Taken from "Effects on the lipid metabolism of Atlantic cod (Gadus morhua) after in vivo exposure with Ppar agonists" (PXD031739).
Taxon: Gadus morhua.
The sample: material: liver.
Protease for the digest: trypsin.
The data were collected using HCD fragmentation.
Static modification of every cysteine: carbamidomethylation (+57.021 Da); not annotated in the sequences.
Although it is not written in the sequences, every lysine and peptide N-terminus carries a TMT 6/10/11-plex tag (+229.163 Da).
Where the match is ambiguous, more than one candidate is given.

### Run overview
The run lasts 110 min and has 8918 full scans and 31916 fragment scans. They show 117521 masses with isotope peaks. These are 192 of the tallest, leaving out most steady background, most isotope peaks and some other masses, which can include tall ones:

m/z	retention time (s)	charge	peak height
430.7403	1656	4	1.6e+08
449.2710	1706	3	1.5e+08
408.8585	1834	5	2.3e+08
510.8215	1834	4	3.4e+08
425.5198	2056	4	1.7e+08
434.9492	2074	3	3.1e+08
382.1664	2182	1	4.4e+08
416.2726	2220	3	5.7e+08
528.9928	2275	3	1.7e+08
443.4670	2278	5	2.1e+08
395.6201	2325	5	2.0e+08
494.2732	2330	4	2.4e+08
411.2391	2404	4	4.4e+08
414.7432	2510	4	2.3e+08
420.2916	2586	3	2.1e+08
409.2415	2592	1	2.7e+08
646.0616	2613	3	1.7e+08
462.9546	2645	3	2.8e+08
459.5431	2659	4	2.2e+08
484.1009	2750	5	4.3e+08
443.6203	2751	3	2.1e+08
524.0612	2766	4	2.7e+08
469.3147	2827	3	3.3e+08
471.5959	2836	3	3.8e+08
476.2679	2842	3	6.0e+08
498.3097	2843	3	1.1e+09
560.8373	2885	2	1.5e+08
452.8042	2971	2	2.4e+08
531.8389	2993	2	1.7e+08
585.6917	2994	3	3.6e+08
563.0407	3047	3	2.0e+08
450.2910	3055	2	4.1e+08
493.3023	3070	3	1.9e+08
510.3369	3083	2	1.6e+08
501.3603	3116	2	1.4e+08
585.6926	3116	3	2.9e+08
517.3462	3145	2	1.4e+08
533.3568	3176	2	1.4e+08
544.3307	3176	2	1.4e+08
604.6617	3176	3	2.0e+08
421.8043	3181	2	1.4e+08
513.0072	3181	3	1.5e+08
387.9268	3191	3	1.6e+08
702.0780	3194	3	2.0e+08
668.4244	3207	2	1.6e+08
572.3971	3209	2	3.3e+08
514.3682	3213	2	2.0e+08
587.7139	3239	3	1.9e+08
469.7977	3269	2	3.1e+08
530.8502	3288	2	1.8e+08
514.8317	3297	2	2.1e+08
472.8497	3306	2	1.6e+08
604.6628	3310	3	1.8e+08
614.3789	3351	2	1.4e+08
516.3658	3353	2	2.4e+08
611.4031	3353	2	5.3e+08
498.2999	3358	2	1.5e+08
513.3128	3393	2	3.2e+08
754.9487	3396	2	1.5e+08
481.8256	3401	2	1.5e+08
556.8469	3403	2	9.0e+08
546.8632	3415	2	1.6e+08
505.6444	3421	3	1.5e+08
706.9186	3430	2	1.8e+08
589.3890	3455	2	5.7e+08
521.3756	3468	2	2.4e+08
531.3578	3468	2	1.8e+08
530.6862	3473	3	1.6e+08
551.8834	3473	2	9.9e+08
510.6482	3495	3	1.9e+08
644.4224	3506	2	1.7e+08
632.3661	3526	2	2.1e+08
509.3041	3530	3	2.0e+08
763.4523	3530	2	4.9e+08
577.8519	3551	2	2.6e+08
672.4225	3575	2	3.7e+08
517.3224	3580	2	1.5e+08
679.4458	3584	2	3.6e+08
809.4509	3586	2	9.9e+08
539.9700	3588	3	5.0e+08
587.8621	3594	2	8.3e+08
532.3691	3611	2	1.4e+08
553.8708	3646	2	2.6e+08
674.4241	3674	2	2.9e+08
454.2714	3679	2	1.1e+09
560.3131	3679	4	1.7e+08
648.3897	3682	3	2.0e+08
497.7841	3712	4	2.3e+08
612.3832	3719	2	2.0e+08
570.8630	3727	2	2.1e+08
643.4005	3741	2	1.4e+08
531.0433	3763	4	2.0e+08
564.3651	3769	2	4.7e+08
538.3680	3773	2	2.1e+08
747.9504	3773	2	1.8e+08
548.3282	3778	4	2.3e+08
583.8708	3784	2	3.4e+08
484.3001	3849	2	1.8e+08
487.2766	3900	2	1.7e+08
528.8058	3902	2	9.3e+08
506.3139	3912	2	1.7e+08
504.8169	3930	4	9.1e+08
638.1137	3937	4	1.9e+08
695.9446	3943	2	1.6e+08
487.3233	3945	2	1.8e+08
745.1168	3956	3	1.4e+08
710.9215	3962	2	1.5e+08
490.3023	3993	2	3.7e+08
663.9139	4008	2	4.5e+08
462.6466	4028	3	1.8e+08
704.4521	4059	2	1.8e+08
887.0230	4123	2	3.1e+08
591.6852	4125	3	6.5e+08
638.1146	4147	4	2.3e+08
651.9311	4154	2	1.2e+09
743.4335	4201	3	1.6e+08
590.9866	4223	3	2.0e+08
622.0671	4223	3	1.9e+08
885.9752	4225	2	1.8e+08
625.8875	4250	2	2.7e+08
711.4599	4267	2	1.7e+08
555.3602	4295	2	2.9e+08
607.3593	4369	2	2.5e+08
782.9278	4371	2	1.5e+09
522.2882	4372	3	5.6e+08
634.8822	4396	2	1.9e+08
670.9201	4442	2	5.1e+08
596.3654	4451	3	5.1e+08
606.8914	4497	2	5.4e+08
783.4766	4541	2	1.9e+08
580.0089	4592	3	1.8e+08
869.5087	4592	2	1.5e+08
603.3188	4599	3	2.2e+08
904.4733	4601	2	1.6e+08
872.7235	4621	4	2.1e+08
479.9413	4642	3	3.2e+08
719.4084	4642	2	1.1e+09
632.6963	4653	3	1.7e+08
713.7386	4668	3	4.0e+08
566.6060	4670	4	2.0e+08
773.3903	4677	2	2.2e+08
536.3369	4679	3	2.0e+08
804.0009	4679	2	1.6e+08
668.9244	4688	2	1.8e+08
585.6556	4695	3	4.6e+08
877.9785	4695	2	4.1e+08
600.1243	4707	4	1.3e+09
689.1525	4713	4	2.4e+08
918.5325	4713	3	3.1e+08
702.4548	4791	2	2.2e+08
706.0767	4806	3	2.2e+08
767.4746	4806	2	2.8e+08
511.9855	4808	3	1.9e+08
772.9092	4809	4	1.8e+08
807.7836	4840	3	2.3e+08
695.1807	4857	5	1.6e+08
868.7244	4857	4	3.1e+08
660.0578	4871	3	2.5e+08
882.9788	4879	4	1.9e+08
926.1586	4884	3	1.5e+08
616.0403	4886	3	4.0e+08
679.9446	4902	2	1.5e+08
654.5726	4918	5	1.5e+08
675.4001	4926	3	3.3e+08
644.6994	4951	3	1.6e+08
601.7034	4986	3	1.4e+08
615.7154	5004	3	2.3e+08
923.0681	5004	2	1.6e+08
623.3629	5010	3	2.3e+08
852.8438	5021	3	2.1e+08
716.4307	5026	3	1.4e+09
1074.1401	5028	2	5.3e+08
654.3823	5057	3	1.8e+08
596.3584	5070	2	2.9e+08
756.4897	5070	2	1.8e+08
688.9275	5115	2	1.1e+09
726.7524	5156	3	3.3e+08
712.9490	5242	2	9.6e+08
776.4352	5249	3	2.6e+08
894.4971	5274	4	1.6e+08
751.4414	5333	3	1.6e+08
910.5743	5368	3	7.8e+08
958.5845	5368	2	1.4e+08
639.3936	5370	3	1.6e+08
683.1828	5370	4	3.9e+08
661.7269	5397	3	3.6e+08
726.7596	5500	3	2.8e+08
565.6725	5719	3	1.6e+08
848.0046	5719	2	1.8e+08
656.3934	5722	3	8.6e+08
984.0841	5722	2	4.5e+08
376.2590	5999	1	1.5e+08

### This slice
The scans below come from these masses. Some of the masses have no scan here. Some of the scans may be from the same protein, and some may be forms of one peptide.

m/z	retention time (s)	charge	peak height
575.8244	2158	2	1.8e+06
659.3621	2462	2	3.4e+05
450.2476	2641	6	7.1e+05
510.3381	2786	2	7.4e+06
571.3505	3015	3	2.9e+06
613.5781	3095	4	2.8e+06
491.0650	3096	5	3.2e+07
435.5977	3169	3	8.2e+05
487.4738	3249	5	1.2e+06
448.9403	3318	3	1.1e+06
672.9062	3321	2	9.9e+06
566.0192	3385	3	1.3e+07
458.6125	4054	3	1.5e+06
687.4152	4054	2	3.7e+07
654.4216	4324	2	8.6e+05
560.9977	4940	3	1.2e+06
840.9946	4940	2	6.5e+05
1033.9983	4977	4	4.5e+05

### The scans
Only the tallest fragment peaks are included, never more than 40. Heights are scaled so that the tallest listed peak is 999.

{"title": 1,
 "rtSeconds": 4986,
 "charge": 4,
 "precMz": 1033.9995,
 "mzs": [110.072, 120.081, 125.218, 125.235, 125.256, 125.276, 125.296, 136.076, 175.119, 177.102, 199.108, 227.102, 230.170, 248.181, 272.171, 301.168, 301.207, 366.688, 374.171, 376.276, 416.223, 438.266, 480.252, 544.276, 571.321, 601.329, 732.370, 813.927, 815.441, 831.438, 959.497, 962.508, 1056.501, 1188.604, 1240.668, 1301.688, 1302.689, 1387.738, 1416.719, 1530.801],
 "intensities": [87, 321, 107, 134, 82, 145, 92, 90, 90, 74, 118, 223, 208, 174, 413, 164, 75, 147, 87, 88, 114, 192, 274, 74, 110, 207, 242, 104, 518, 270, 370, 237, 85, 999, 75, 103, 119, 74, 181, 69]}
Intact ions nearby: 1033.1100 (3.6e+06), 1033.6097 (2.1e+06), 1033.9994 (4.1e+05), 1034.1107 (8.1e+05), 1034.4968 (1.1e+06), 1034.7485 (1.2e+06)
Assigned peaks: 175.12 [y1+ +R], 272.17 [y2+ +P], 571.32 [y5+ +GLE], 815.44 [y7+ +PF], 962.51 [y8+ +F], 1188.60 [y10+ +PE], 1301.69 [y11+ +L], 1416.72 [y12+ +D], 301.21 [b1+ +A], 438.27 [b2+ +H], 601.33 [b3+ +Y], 301.17 [b3++], 732.37 [b4+ +M], 366.69 [b4++], 831.44 [b5+ +V], 416.22 [b5++], 959.50 [b6+ +Q], 480.25 [b6++], 1240.67 [b9+ +PLA], 1387.74 [b10+ +F], 1056.50 [b16++], 199.11 [internal TP], 227.10 [internal PE], 374.17 [internal PEF], 544.28 [internal PFGLE], 110.07 [imm. H], 120.08 [imm. F], 136.08 [imm. Y], 230.17 [intact tag], 1302.69 [y11+ isotope]
Interpretation: AHYMVQPLAFHTPDCNCQGFIDLPEFPFGLEPR (firm, 99%)

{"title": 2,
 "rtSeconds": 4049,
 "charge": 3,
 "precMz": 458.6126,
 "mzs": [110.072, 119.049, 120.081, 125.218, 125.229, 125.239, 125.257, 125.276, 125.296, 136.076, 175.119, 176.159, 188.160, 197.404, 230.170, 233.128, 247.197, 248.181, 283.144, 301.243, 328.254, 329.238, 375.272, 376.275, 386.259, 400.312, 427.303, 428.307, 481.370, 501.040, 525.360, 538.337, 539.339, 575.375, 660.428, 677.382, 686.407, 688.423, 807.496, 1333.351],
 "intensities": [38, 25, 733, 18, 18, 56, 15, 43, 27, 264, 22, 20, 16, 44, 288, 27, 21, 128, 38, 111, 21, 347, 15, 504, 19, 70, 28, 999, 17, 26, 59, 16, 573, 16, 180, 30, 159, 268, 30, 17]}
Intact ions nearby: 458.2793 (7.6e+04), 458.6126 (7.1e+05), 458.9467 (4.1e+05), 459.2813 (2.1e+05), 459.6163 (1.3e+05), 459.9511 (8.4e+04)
Assigned peaks: 376.28 [y1+ +K], 539.34 [y2+ +Y], 686.41 [y3+ +F], 329.24 [b1+ +V], 428.31 [b2+ +V], 525.36 [b3+ +P], 688.42 [b4+ +Y], 301.24 [a1+], 400.31 [a2+], 660.43 [a4+], 120.08 [imm. F], 136.08 [imm. Y], 230.17 [intact tag]
Interpretation: VVPYFYK (firm, 99%)

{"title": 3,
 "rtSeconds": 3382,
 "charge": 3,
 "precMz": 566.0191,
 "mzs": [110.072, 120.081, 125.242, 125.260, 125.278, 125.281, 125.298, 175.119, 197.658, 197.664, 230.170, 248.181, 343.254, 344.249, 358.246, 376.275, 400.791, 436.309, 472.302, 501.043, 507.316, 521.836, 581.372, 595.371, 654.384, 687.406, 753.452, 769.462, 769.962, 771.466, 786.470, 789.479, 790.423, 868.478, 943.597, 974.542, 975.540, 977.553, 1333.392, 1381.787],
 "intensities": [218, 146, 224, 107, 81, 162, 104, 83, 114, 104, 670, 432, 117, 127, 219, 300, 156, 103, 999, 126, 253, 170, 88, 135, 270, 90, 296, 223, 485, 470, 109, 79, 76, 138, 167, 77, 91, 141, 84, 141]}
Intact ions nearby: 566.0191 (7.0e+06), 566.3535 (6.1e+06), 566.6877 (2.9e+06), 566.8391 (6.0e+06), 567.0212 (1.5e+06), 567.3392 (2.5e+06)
Assigned peaks: 376.28 [y1+ +K], 507.32 [y2+ +M], 654.38 [y3+ +F], 753.45 [y4+ +V], 868.48 [y5+ +D], 358.25 [b2++ +KQ], 943.60 [b4+ +LD], 472.30 [b4++], 521.84 [b5++ +V], 595.37 [b6++ +F], 120.08 [imm. F], 230.17 [intact tag]
Interpretation: KQLDVFMK (firm, 99%)

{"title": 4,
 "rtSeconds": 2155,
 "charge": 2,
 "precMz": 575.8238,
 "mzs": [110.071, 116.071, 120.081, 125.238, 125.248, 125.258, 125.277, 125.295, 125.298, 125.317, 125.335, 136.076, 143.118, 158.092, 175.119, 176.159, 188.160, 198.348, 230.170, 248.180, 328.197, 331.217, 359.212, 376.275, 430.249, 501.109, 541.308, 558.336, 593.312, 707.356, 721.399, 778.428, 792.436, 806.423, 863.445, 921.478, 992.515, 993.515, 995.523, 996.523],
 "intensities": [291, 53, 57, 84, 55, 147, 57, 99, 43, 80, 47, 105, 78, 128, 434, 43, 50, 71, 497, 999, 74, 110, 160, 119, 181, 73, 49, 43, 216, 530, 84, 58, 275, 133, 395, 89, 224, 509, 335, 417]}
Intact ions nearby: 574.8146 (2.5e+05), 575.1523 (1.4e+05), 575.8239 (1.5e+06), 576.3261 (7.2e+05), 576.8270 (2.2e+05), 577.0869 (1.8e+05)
Assigned peaks: 175.12 [y1+ +R], 558.34 [y5+], 721.40 [y6+ +Y], 792.44 [y7+ +A], 359.21 [b1+ +E], 430.25 [b2+ +A], 593.31 [b3+ +Y], 707.36 [b4+ +N], 806.42 [b5+ +V], 863.45 [b6+ +G], 158.09 [y1-NH3+], 328.20 [y3-NH3+], 541.31 [y5-NH3+], 331.22 [a1+], 778.43 [a5+], 136.08 [imm. Y], 230.17 [intact tag]
Interpretation: EAYNVGIR (firm, 99%)

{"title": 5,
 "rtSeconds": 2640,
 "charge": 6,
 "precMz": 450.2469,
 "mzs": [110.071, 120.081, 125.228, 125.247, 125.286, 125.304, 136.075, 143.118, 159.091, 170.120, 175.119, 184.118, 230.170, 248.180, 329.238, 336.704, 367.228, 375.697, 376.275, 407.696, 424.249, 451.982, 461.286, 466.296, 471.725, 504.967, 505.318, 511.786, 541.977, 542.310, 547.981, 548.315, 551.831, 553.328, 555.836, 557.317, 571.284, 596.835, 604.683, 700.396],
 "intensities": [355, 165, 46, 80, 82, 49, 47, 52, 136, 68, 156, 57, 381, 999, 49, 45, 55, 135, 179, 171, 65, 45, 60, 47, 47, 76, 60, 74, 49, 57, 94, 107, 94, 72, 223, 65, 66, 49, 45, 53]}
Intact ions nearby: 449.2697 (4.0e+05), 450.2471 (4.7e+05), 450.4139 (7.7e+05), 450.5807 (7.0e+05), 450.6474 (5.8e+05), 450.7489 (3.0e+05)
Assigned peaks: 175.12 [y1+ +R], 367.23 [b1+ +H], 184.12 [b1++], 424.25 [b2+ +G], 571.28 [b3+ +M[Oxidation]], 407.70 [b5++ +WG], 471.73 [b7++ +AG], 110.07 [imm. H], 159.09 [imm. W], 230.17 [intact tag]
Interpretation: HGM[Oxidation]WGAGLEMHTKPWVRAR via the M+2 peak (tentative, 55%)

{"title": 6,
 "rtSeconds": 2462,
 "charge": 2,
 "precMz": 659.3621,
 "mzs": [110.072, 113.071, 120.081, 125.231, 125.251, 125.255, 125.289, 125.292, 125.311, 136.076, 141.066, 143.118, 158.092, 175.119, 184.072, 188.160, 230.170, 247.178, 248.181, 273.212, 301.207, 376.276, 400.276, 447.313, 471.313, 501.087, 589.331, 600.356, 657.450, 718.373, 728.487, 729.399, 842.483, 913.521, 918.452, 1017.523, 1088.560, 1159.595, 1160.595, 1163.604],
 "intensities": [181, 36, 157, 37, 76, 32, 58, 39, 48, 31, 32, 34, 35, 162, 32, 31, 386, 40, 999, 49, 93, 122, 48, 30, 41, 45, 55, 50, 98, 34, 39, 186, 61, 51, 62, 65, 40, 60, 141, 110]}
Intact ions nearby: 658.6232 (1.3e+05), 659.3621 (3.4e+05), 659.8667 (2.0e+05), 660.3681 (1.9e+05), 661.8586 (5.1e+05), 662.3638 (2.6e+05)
Assigned peaks: 175.12 [y1+ +R], 589.33 [y5+], 718.37 [y6+ +E], 918.45 [y8+ +AE], 1017.52 [y9+ +V], 301.21 [b1+ +A], 400.28 [b2+ +V], 471.31 [b3+ +A], 600.36 [b4+ +E], 729.40 [b5+ +E], 842.48 [b6+ +L], 913.52 [b7+ +A], 158.09 [y1-NH3+], 273.21 [a1+], 230.17 [intact tag]
Interpretation: AVAEELATER (firm, 99%)

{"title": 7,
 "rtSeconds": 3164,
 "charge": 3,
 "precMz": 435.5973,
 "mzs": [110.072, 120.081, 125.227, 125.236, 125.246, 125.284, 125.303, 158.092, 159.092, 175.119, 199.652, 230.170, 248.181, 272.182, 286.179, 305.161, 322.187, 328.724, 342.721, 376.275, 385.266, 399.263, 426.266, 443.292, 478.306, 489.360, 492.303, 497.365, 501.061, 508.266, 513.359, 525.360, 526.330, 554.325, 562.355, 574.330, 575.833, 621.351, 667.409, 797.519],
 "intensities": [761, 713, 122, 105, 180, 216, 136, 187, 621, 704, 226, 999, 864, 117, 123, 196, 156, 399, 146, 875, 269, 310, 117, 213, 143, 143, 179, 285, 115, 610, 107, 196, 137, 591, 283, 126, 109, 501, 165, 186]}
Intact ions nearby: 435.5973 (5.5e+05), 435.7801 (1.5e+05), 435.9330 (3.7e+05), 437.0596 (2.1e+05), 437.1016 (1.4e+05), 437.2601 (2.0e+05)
Assigned peaks: 175.12 [y1+ +R], 322.19 [y2+ +F], 508.27 [y3+ +W], 621.35 [y4+ +L], 443.29 [b2+ +RG], 286.18 [b3++ +Q], 342.72 [b4++ +I], 797.52 [b5+ +L], 399.26 [b5++], 492.30 [b6++ +W], 158.09 [y1-NH3+], 305.16 [y2-NH3+], 426.27 [b2-NH3+], 554.33 [b3-NH3+], 667.41 [b4-NH3+], 120.08 [imm. F], 159.09 [imm. W], 230.17 [intact tag]
Interpretation: RGQILWFR (firm, 99%)

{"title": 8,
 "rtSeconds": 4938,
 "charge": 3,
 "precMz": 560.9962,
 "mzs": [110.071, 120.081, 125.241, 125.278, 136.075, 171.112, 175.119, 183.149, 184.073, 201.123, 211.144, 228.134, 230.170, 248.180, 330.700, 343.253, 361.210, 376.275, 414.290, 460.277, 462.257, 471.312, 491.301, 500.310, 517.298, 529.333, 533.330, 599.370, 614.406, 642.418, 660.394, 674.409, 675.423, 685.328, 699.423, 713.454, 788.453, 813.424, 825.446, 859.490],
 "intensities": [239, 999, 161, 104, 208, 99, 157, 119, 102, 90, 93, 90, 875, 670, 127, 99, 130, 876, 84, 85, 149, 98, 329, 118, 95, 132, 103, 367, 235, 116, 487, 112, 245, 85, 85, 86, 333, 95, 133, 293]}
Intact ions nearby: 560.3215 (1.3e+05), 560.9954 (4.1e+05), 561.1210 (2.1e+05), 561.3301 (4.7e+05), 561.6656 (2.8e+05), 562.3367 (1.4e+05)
Assigned peaks: 376.28 [y1+ +K], 491.30 [y2+ +D], 675.42 [y4+ +LA], 361.21 [b1+ +M], 462.26 [b2+ +T], 660.39 [b4+ +VV], 788.45 [b5+ +Q], 859.49 [b6+ +A], 533.33 [a3+], 201.12 [internal TV], 228.13 [internal VQ], 120.08 [imm. F], 230.17 [intact tag]
Interpretation: MTVVQAFLADK (firm, 98%)

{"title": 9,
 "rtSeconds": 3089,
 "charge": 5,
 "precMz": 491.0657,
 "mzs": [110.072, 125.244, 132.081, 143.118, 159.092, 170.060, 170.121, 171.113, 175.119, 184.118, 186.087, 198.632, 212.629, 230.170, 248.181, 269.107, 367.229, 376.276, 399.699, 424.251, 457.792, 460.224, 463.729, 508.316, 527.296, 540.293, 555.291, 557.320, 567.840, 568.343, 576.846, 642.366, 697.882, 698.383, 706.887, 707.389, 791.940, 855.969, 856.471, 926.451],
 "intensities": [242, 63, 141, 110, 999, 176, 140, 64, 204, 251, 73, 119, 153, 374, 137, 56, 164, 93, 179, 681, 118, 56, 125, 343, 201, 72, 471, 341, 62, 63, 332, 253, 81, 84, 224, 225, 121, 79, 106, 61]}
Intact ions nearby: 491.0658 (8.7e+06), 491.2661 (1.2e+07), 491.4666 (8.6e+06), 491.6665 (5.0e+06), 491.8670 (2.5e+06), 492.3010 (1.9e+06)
Assigned peaks: 175.12 [y1+ +R], 557.32 [y4+ +PWV], 457.79 [y5++ +K], 508.32 [y6++ +T], 576.85 [y7++ +H], 642.37 [y8++ +M], 706.89 [y9++ +E], 791.94 [y11++ +GL], 855.97 [y13++ +GA], 367.23 [b1+ +H], 184.12 [b1++], 424.25 [b2+ +G], 212.63 [b2++], 555.29 [b3+ +M], 399.70 [b5++ +WG], 926.45 [b7+ +AG], 463.73 [b7++], 540.29 [y4-NH3+], 567.84 [y7-H2O++], 697.88 [y9-H2O++], 527.30 [a3+], 143.12 [internal GL-CO], 171.11 [internal GL], 186.09 [internal GAG], 269.11 [internal MH], 110.07 [imm. H], 159.09 [imm. W], 230.17 [intact tag], 568.34 [y7-H2O++ isotope], 698.38 [y9-H2O++ isotope], 707.39 [y9++ isotope], 856.47 [y13++ isotope]
Interpretation: HGMWGAGLEMHTKPWVR (firm, 99%)

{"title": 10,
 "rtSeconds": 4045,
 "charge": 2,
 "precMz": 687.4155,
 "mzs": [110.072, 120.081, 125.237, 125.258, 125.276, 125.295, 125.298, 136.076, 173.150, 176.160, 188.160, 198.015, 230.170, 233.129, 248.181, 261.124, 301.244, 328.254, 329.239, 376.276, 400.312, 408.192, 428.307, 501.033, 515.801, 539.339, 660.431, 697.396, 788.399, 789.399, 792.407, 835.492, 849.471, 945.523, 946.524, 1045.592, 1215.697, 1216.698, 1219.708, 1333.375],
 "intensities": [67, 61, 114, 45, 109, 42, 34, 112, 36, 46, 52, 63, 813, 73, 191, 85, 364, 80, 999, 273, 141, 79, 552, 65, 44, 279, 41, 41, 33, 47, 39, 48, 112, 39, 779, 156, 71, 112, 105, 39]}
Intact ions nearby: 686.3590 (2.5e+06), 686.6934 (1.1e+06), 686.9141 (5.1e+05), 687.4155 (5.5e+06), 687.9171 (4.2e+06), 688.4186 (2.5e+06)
The same neutral mass as scan 2, in a different charge state and at about the same time. Recurring here: scan 2's b1+, b2+, y1+ and y2+.
Assigned peaks: 376.28 [y1+ +K], 539.34 [y2+ +Y], 849.47 [y4+ +YF], 946.52 [y5+ +P], 1045.59 [y6+ +V], 329.24 [b1+ +V], 428.31 [b2+ +V], 835.49 [b5+ +PYF], 301.24 [a1+], 400.31 [a2+], 233.13 [internal PY-CO], 261.12 [internal PY], 408.19 [internal PYF], 120.08 [imm. F], 136.08 [imm. Y], 230.17 [intact tag]
Interpretation: VVPYFYK (good, 95%)

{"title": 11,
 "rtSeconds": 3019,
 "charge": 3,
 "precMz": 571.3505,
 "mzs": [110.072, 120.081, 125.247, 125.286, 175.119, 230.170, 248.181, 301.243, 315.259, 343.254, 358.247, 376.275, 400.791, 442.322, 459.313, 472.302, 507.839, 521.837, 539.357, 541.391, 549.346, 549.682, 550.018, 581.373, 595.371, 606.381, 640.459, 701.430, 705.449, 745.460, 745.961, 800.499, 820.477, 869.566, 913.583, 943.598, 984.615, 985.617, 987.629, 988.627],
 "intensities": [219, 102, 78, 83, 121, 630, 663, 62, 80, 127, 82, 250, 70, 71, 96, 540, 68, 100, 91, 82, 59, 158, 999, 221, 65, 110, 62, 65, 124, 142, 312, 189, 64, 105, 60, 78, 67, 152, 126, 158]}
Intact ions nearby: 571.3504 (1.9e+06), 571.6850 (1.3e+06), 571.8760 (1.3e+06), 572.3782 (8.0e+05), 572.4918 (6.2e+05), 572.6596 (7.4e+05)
Against scan 3, the neutral mass is about 15.99 Da heavier. The peaks in common include scan 3's b2++, b4+, b4++, b5++, b6++ and y1+.
Assigned peaks: 376.28 [y1+ +K], 358.25 [b2++ +KQ], 943.60 [b4+ +LD], 472.30 [b4++], 521.84 [b5++ +V], 595.37 [b6++ +F], 459.31 [y2-CH4SO+], 606.38 [y3-CH4SO+], 705.45 [y4-CH4SO+], 820.48 [y5-CH4SO+], 550.02 [prec-CH4SO+++], 120.08 [imm. F], 230.17 [intact tag]
Interpretation: KQLDVFM[Oxidation]K (firm, 99%)

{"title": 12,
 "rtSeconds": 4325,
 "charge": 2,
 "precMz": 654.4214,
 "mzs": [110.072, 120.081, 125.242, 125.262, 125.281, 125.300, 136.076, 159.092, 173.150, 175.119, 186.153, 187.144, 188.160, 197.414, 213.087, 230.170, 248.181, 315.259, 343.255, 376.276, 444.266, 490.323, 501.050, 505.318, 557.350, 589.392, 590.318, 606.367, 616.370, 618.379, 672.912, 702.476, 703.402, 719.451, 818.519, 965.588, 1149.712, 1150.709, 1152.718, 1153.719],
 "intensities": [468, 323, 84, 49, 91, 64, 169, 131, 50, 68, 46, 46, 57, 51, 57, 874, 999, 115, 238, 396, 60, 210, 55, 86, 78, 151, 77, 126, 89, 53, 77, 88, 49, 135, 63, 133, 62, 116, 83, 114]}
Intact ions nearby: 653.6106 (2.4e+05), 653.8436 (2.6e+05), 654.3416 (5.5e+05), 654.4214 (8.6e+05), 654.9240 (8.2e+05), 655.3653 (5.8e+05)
Assigned peaks: 376.28 [y1+ +K], 505.32 [y2+ +E], 606.37 [y3+ +T], 719.45 [y4+ +L], 818.52 [y5+ +V], 965.59 [y6+ +F], 343.26 [b1+ +L], 490.32 [b2+ +F], 589.39 [b3+ +V], 702.48 [b4+ +L], 315.26 [a1+], 120.08 [imm. F], 230.17 [intact tag]
Interpretation: LFVLTEK (firm, 99%)

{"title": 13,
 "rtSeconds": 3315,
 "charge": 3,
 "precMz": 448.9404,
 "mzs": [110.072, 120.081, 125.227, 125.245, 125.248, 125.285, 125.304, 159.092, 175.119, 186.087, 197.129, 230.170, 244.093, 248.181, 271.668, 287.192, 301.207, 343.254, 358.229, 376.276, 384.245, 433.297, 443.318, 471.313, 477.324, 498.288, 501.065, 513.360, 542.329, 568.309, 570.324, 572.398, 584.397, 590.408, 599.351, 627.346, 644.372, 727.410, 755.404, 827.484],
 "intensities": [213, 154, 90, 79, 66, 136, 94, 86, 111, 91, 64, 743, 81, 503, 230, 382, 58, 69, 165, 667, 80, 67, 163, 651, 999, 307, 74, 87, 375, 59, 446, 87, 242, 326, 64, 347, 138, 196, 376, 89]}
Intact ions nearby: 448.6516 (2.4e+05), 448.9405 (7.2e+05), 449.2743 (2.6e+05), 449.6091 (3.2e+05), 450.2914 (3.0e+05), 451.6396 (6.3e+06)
Assigned peaks: 376.28 [y1+ +K], 477.32 [y2+ +T], 590.41 [y3+ +L], 287.19 [b1+ +G], 384.25 [b2+ +P], 570.32 [b3+ +W], 627.35 [b4+ +G], 755.40 [b5+ +Q], 572.40 [y3-H2O+], 542.33 [a3+], 599.35 [a4+], 727.41 [a5+], 186.09 [internal GQ], 159.09 [imm. W], 230.17 [intact tag]
Interpretation: GPWGQLTK (firm, 99%)

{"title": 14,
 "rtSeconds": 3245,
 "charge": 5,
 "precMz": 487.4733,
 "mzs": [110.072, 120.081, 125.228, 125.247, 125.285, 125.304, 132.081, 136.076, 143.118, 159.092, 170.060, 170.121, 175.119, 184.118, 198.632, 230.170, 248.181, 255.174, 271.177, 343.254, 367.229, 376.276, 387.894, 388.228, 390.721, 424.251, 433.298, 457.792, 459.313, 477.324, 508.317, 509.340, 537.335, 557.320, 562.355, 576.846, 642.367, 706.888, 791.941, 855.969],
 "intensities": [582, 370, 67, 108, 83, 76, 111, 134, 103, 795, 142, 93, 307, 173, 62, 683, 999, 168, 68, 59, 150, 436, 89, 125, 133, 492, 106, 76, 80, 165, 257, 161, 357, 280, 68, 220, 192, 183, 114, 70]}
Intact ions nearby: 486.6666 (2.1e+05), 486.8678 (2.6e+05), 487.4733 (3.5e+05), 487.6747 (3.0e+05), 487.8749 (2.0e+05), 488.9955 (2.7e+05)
Assigned peaks: 175.12 [y1+ +R], 557.32 [y4+ +PWV], 457.79 [y5++ +K], 508.32 [y6++ +T], 576.85 [y7++ +H], 642.37 [y8++ +M], 706.89 [y9++ +E], 791.94 [y11++ +GL], 855.97 [y13++ +GA], 367.23 [b1+ +H], 184.12 [b1++], 424.25 [b2+ +G], 537.34 [b3+ +L], 390.72 [b5++ +WG], 509.34 [a3+], 459.31 [internal TK], 110.07 [imm. H], 159.09 [imm. W], 230.17 [intact tag]
Interpretation: HGLWGAGLEMHTKPWVR (firm, 99%)

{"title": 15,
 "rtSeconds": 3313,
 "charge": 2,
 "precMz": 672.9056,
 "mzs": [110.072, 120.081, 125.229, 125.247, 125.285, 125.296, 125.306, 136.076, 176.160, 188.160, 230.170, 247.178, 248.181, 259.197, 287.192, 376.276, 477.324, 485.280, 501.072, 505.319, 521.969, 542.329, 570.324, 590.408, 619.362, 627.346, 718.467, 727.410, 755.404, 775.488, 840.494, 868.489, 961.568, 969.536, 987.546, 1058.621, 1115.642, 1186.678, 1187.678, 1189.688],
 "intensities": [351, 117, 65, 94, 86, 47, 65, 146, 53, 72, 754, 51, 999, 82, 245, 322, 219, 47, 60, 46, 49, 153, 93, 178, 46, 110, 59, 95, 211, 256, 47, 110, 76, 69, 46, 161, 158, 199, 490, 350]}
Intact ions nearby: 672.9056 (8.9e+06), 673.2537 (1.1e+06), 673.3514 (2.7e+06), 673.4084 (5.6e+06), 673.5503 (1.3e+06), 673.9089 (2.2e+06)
Same neutral mass as scan 13, at another charge and at about the same time. The peaks in common include that scan's b1+, b3+, b4+, b5+, y1+, y2+ and y3+.
Assigned peaks: 376.28 [y1+ +K], 477.32 [y2+ +T], 590.41 [y3+ +L], 718.47 [y4+ +Q], 775.49 [y5+ +G], 961.57 [y6+ +W], 1058.62 [y7+ +P], 287.19 [b1+ +G], 570.32 [b3+ +PW], 627.35 [b4+ +G], 755.40 [b5+ +Q], 868.49 [b6+ +L], 969.54 [b7+ +T], 259.20 [a1+], 542.33 [a3+], 727.41 [a5+], 840.49 [a6+], 230.17 [intact tag]
Interpretation: GPWGQLTK (firm, 99%)

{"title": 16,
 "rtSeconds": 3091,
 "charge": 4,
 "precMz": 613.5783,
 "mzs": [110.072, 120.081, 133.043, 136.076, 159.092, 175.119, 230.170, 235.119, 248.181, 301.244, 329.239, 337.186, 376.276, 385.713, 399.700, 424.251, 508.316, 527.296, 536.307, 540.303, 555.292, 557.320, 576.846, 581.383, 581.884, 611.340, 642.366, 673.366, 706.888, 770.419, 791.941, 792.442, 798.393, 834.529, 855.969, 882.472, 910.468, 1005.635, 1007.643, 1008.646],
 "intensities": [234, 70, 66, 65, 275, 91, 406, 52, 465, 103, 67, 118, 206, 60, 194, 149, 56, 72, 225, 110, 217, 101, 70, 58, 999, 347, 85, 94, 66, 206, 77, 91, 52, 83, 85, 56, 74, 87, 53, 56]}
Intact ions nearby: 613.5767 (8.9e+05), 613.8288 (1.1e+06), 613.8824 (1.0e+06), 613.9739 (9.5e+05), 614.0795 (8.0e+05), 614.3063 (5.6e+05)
The same neutral mass as scan 9, at another charge and at about the same time. The peaks in common include scan 9's y1+, y4+, y6++, y7++, y8++, y9++, y11++ and y13++.
Assigned peaks: 175.12 [y1+ +R], 557.32 [y4+ +PWV], 508.32 [y6++ +TK], 576.85 [y7++ +H], 642.37 [y8++ +M], 706.89 [y9++ +E], 791.94 [y11++ +GL], 855.97 [y13++ +GA], 424.25 [b2+ +HG], 555.29 [b3+ +M], 798.39 [b5+ +WG], 399.70 [b5++], 527.30 [a3+], 110.07 [imm. H], 159.09 [imm. W], 230.17 [intact tag], 792.44 [y11++ isotope]
Interpretation: HGMWGAGLEMHTKPWVR (firm, 99%)

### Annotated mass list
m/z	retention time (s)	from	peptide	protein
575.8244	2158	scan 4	EAYNVGIR	Betaine--homocysteine S-methyltransferase 1 (A0A8C4Z5D6)
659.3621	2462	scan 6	AVAEELATER	Betaine--homocysteine S-methyltransferase 1 (A0A8C4Z5D6)
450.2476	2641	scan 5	HGM[Oxidation]WGAGLEMHTKPWVRAR via the M+2 peak (uncertain)	Betaine--homocysteine S-methyltransferase 1 (A0A8C4Z5D6), if the peptide is right
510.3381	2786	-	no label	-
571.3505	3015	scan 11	KQLDVFM[Oxidation]K	Betaine--homocysteine S-methyltransferase 1 (A0A8C4Z5D6)
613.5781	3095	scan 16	HGMWGAGLEMHTKPWVR	Betaine--homocysteine S-methyltransferase 1 (A0A8C4Z5D6)
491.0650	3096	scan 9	HGMWGAGLEMHTKPWVR	Betaine--homocysteine S-methyltransferase 1 (A0A8C4Z5D6)
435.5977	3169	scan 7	RGQILWFR	atp2b1a
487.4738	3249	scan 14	HGLWGAGLEMHTKPWVR	a variant or close relative of Betaine--homocysteine S-methyltransferase 1 (A0A8C4Z5D6)
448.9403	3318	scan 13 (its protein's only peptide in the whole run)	GPWGQLTK	Cytochrome c oxidase subunit 4 (A0A8C4Z0N2) (rests on one peptide)
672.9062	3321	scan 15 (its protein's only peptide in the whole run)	GPWGQLTK	Cytochrome c oxidase subunit 4 (A0A8C4Z0N2) (rests on one peptide)
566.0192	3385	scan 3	KQLDVFMK	Betaine--homocysteine S-methyltransferase 1 (A0A8C4Z5D6)
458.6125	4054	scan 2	VVPYFYK	gsto1
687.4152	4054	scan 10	VVPYFYK	gsto1
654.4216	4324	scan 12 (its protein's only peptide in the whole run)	LFVLTEK	NUDCD1 (rests on one peptide)
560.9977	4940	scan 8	MTVVQAFLADK	atp2b1a
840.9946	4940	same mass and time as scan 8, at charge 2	MTVVQAFLADK	atp2b1a
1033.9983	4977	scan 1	AHYMVQPLAFHTPDCNCQGFIDLPEFPFGLEPR	Betaine--homocysteine S-methyltransferase 1 (A0A8C4Z5D6)

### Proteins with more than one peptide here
- Scans 1, 3, 4, 6, 9, 11, 14 and 16: 6 peptides of Betaine--homocysteine S-methyltransferase 1 (LOC115545185, A0A8C4Z5D6) or of its close relatives. Scan 5 may belong here too.
- Scans 7 and 8: 2 peptides of Calcium-transporting ATPase (atp2b1a, A0A8C5AGB6). These scans cover residues 468-478 and 1087-1094 of its 1275 residues.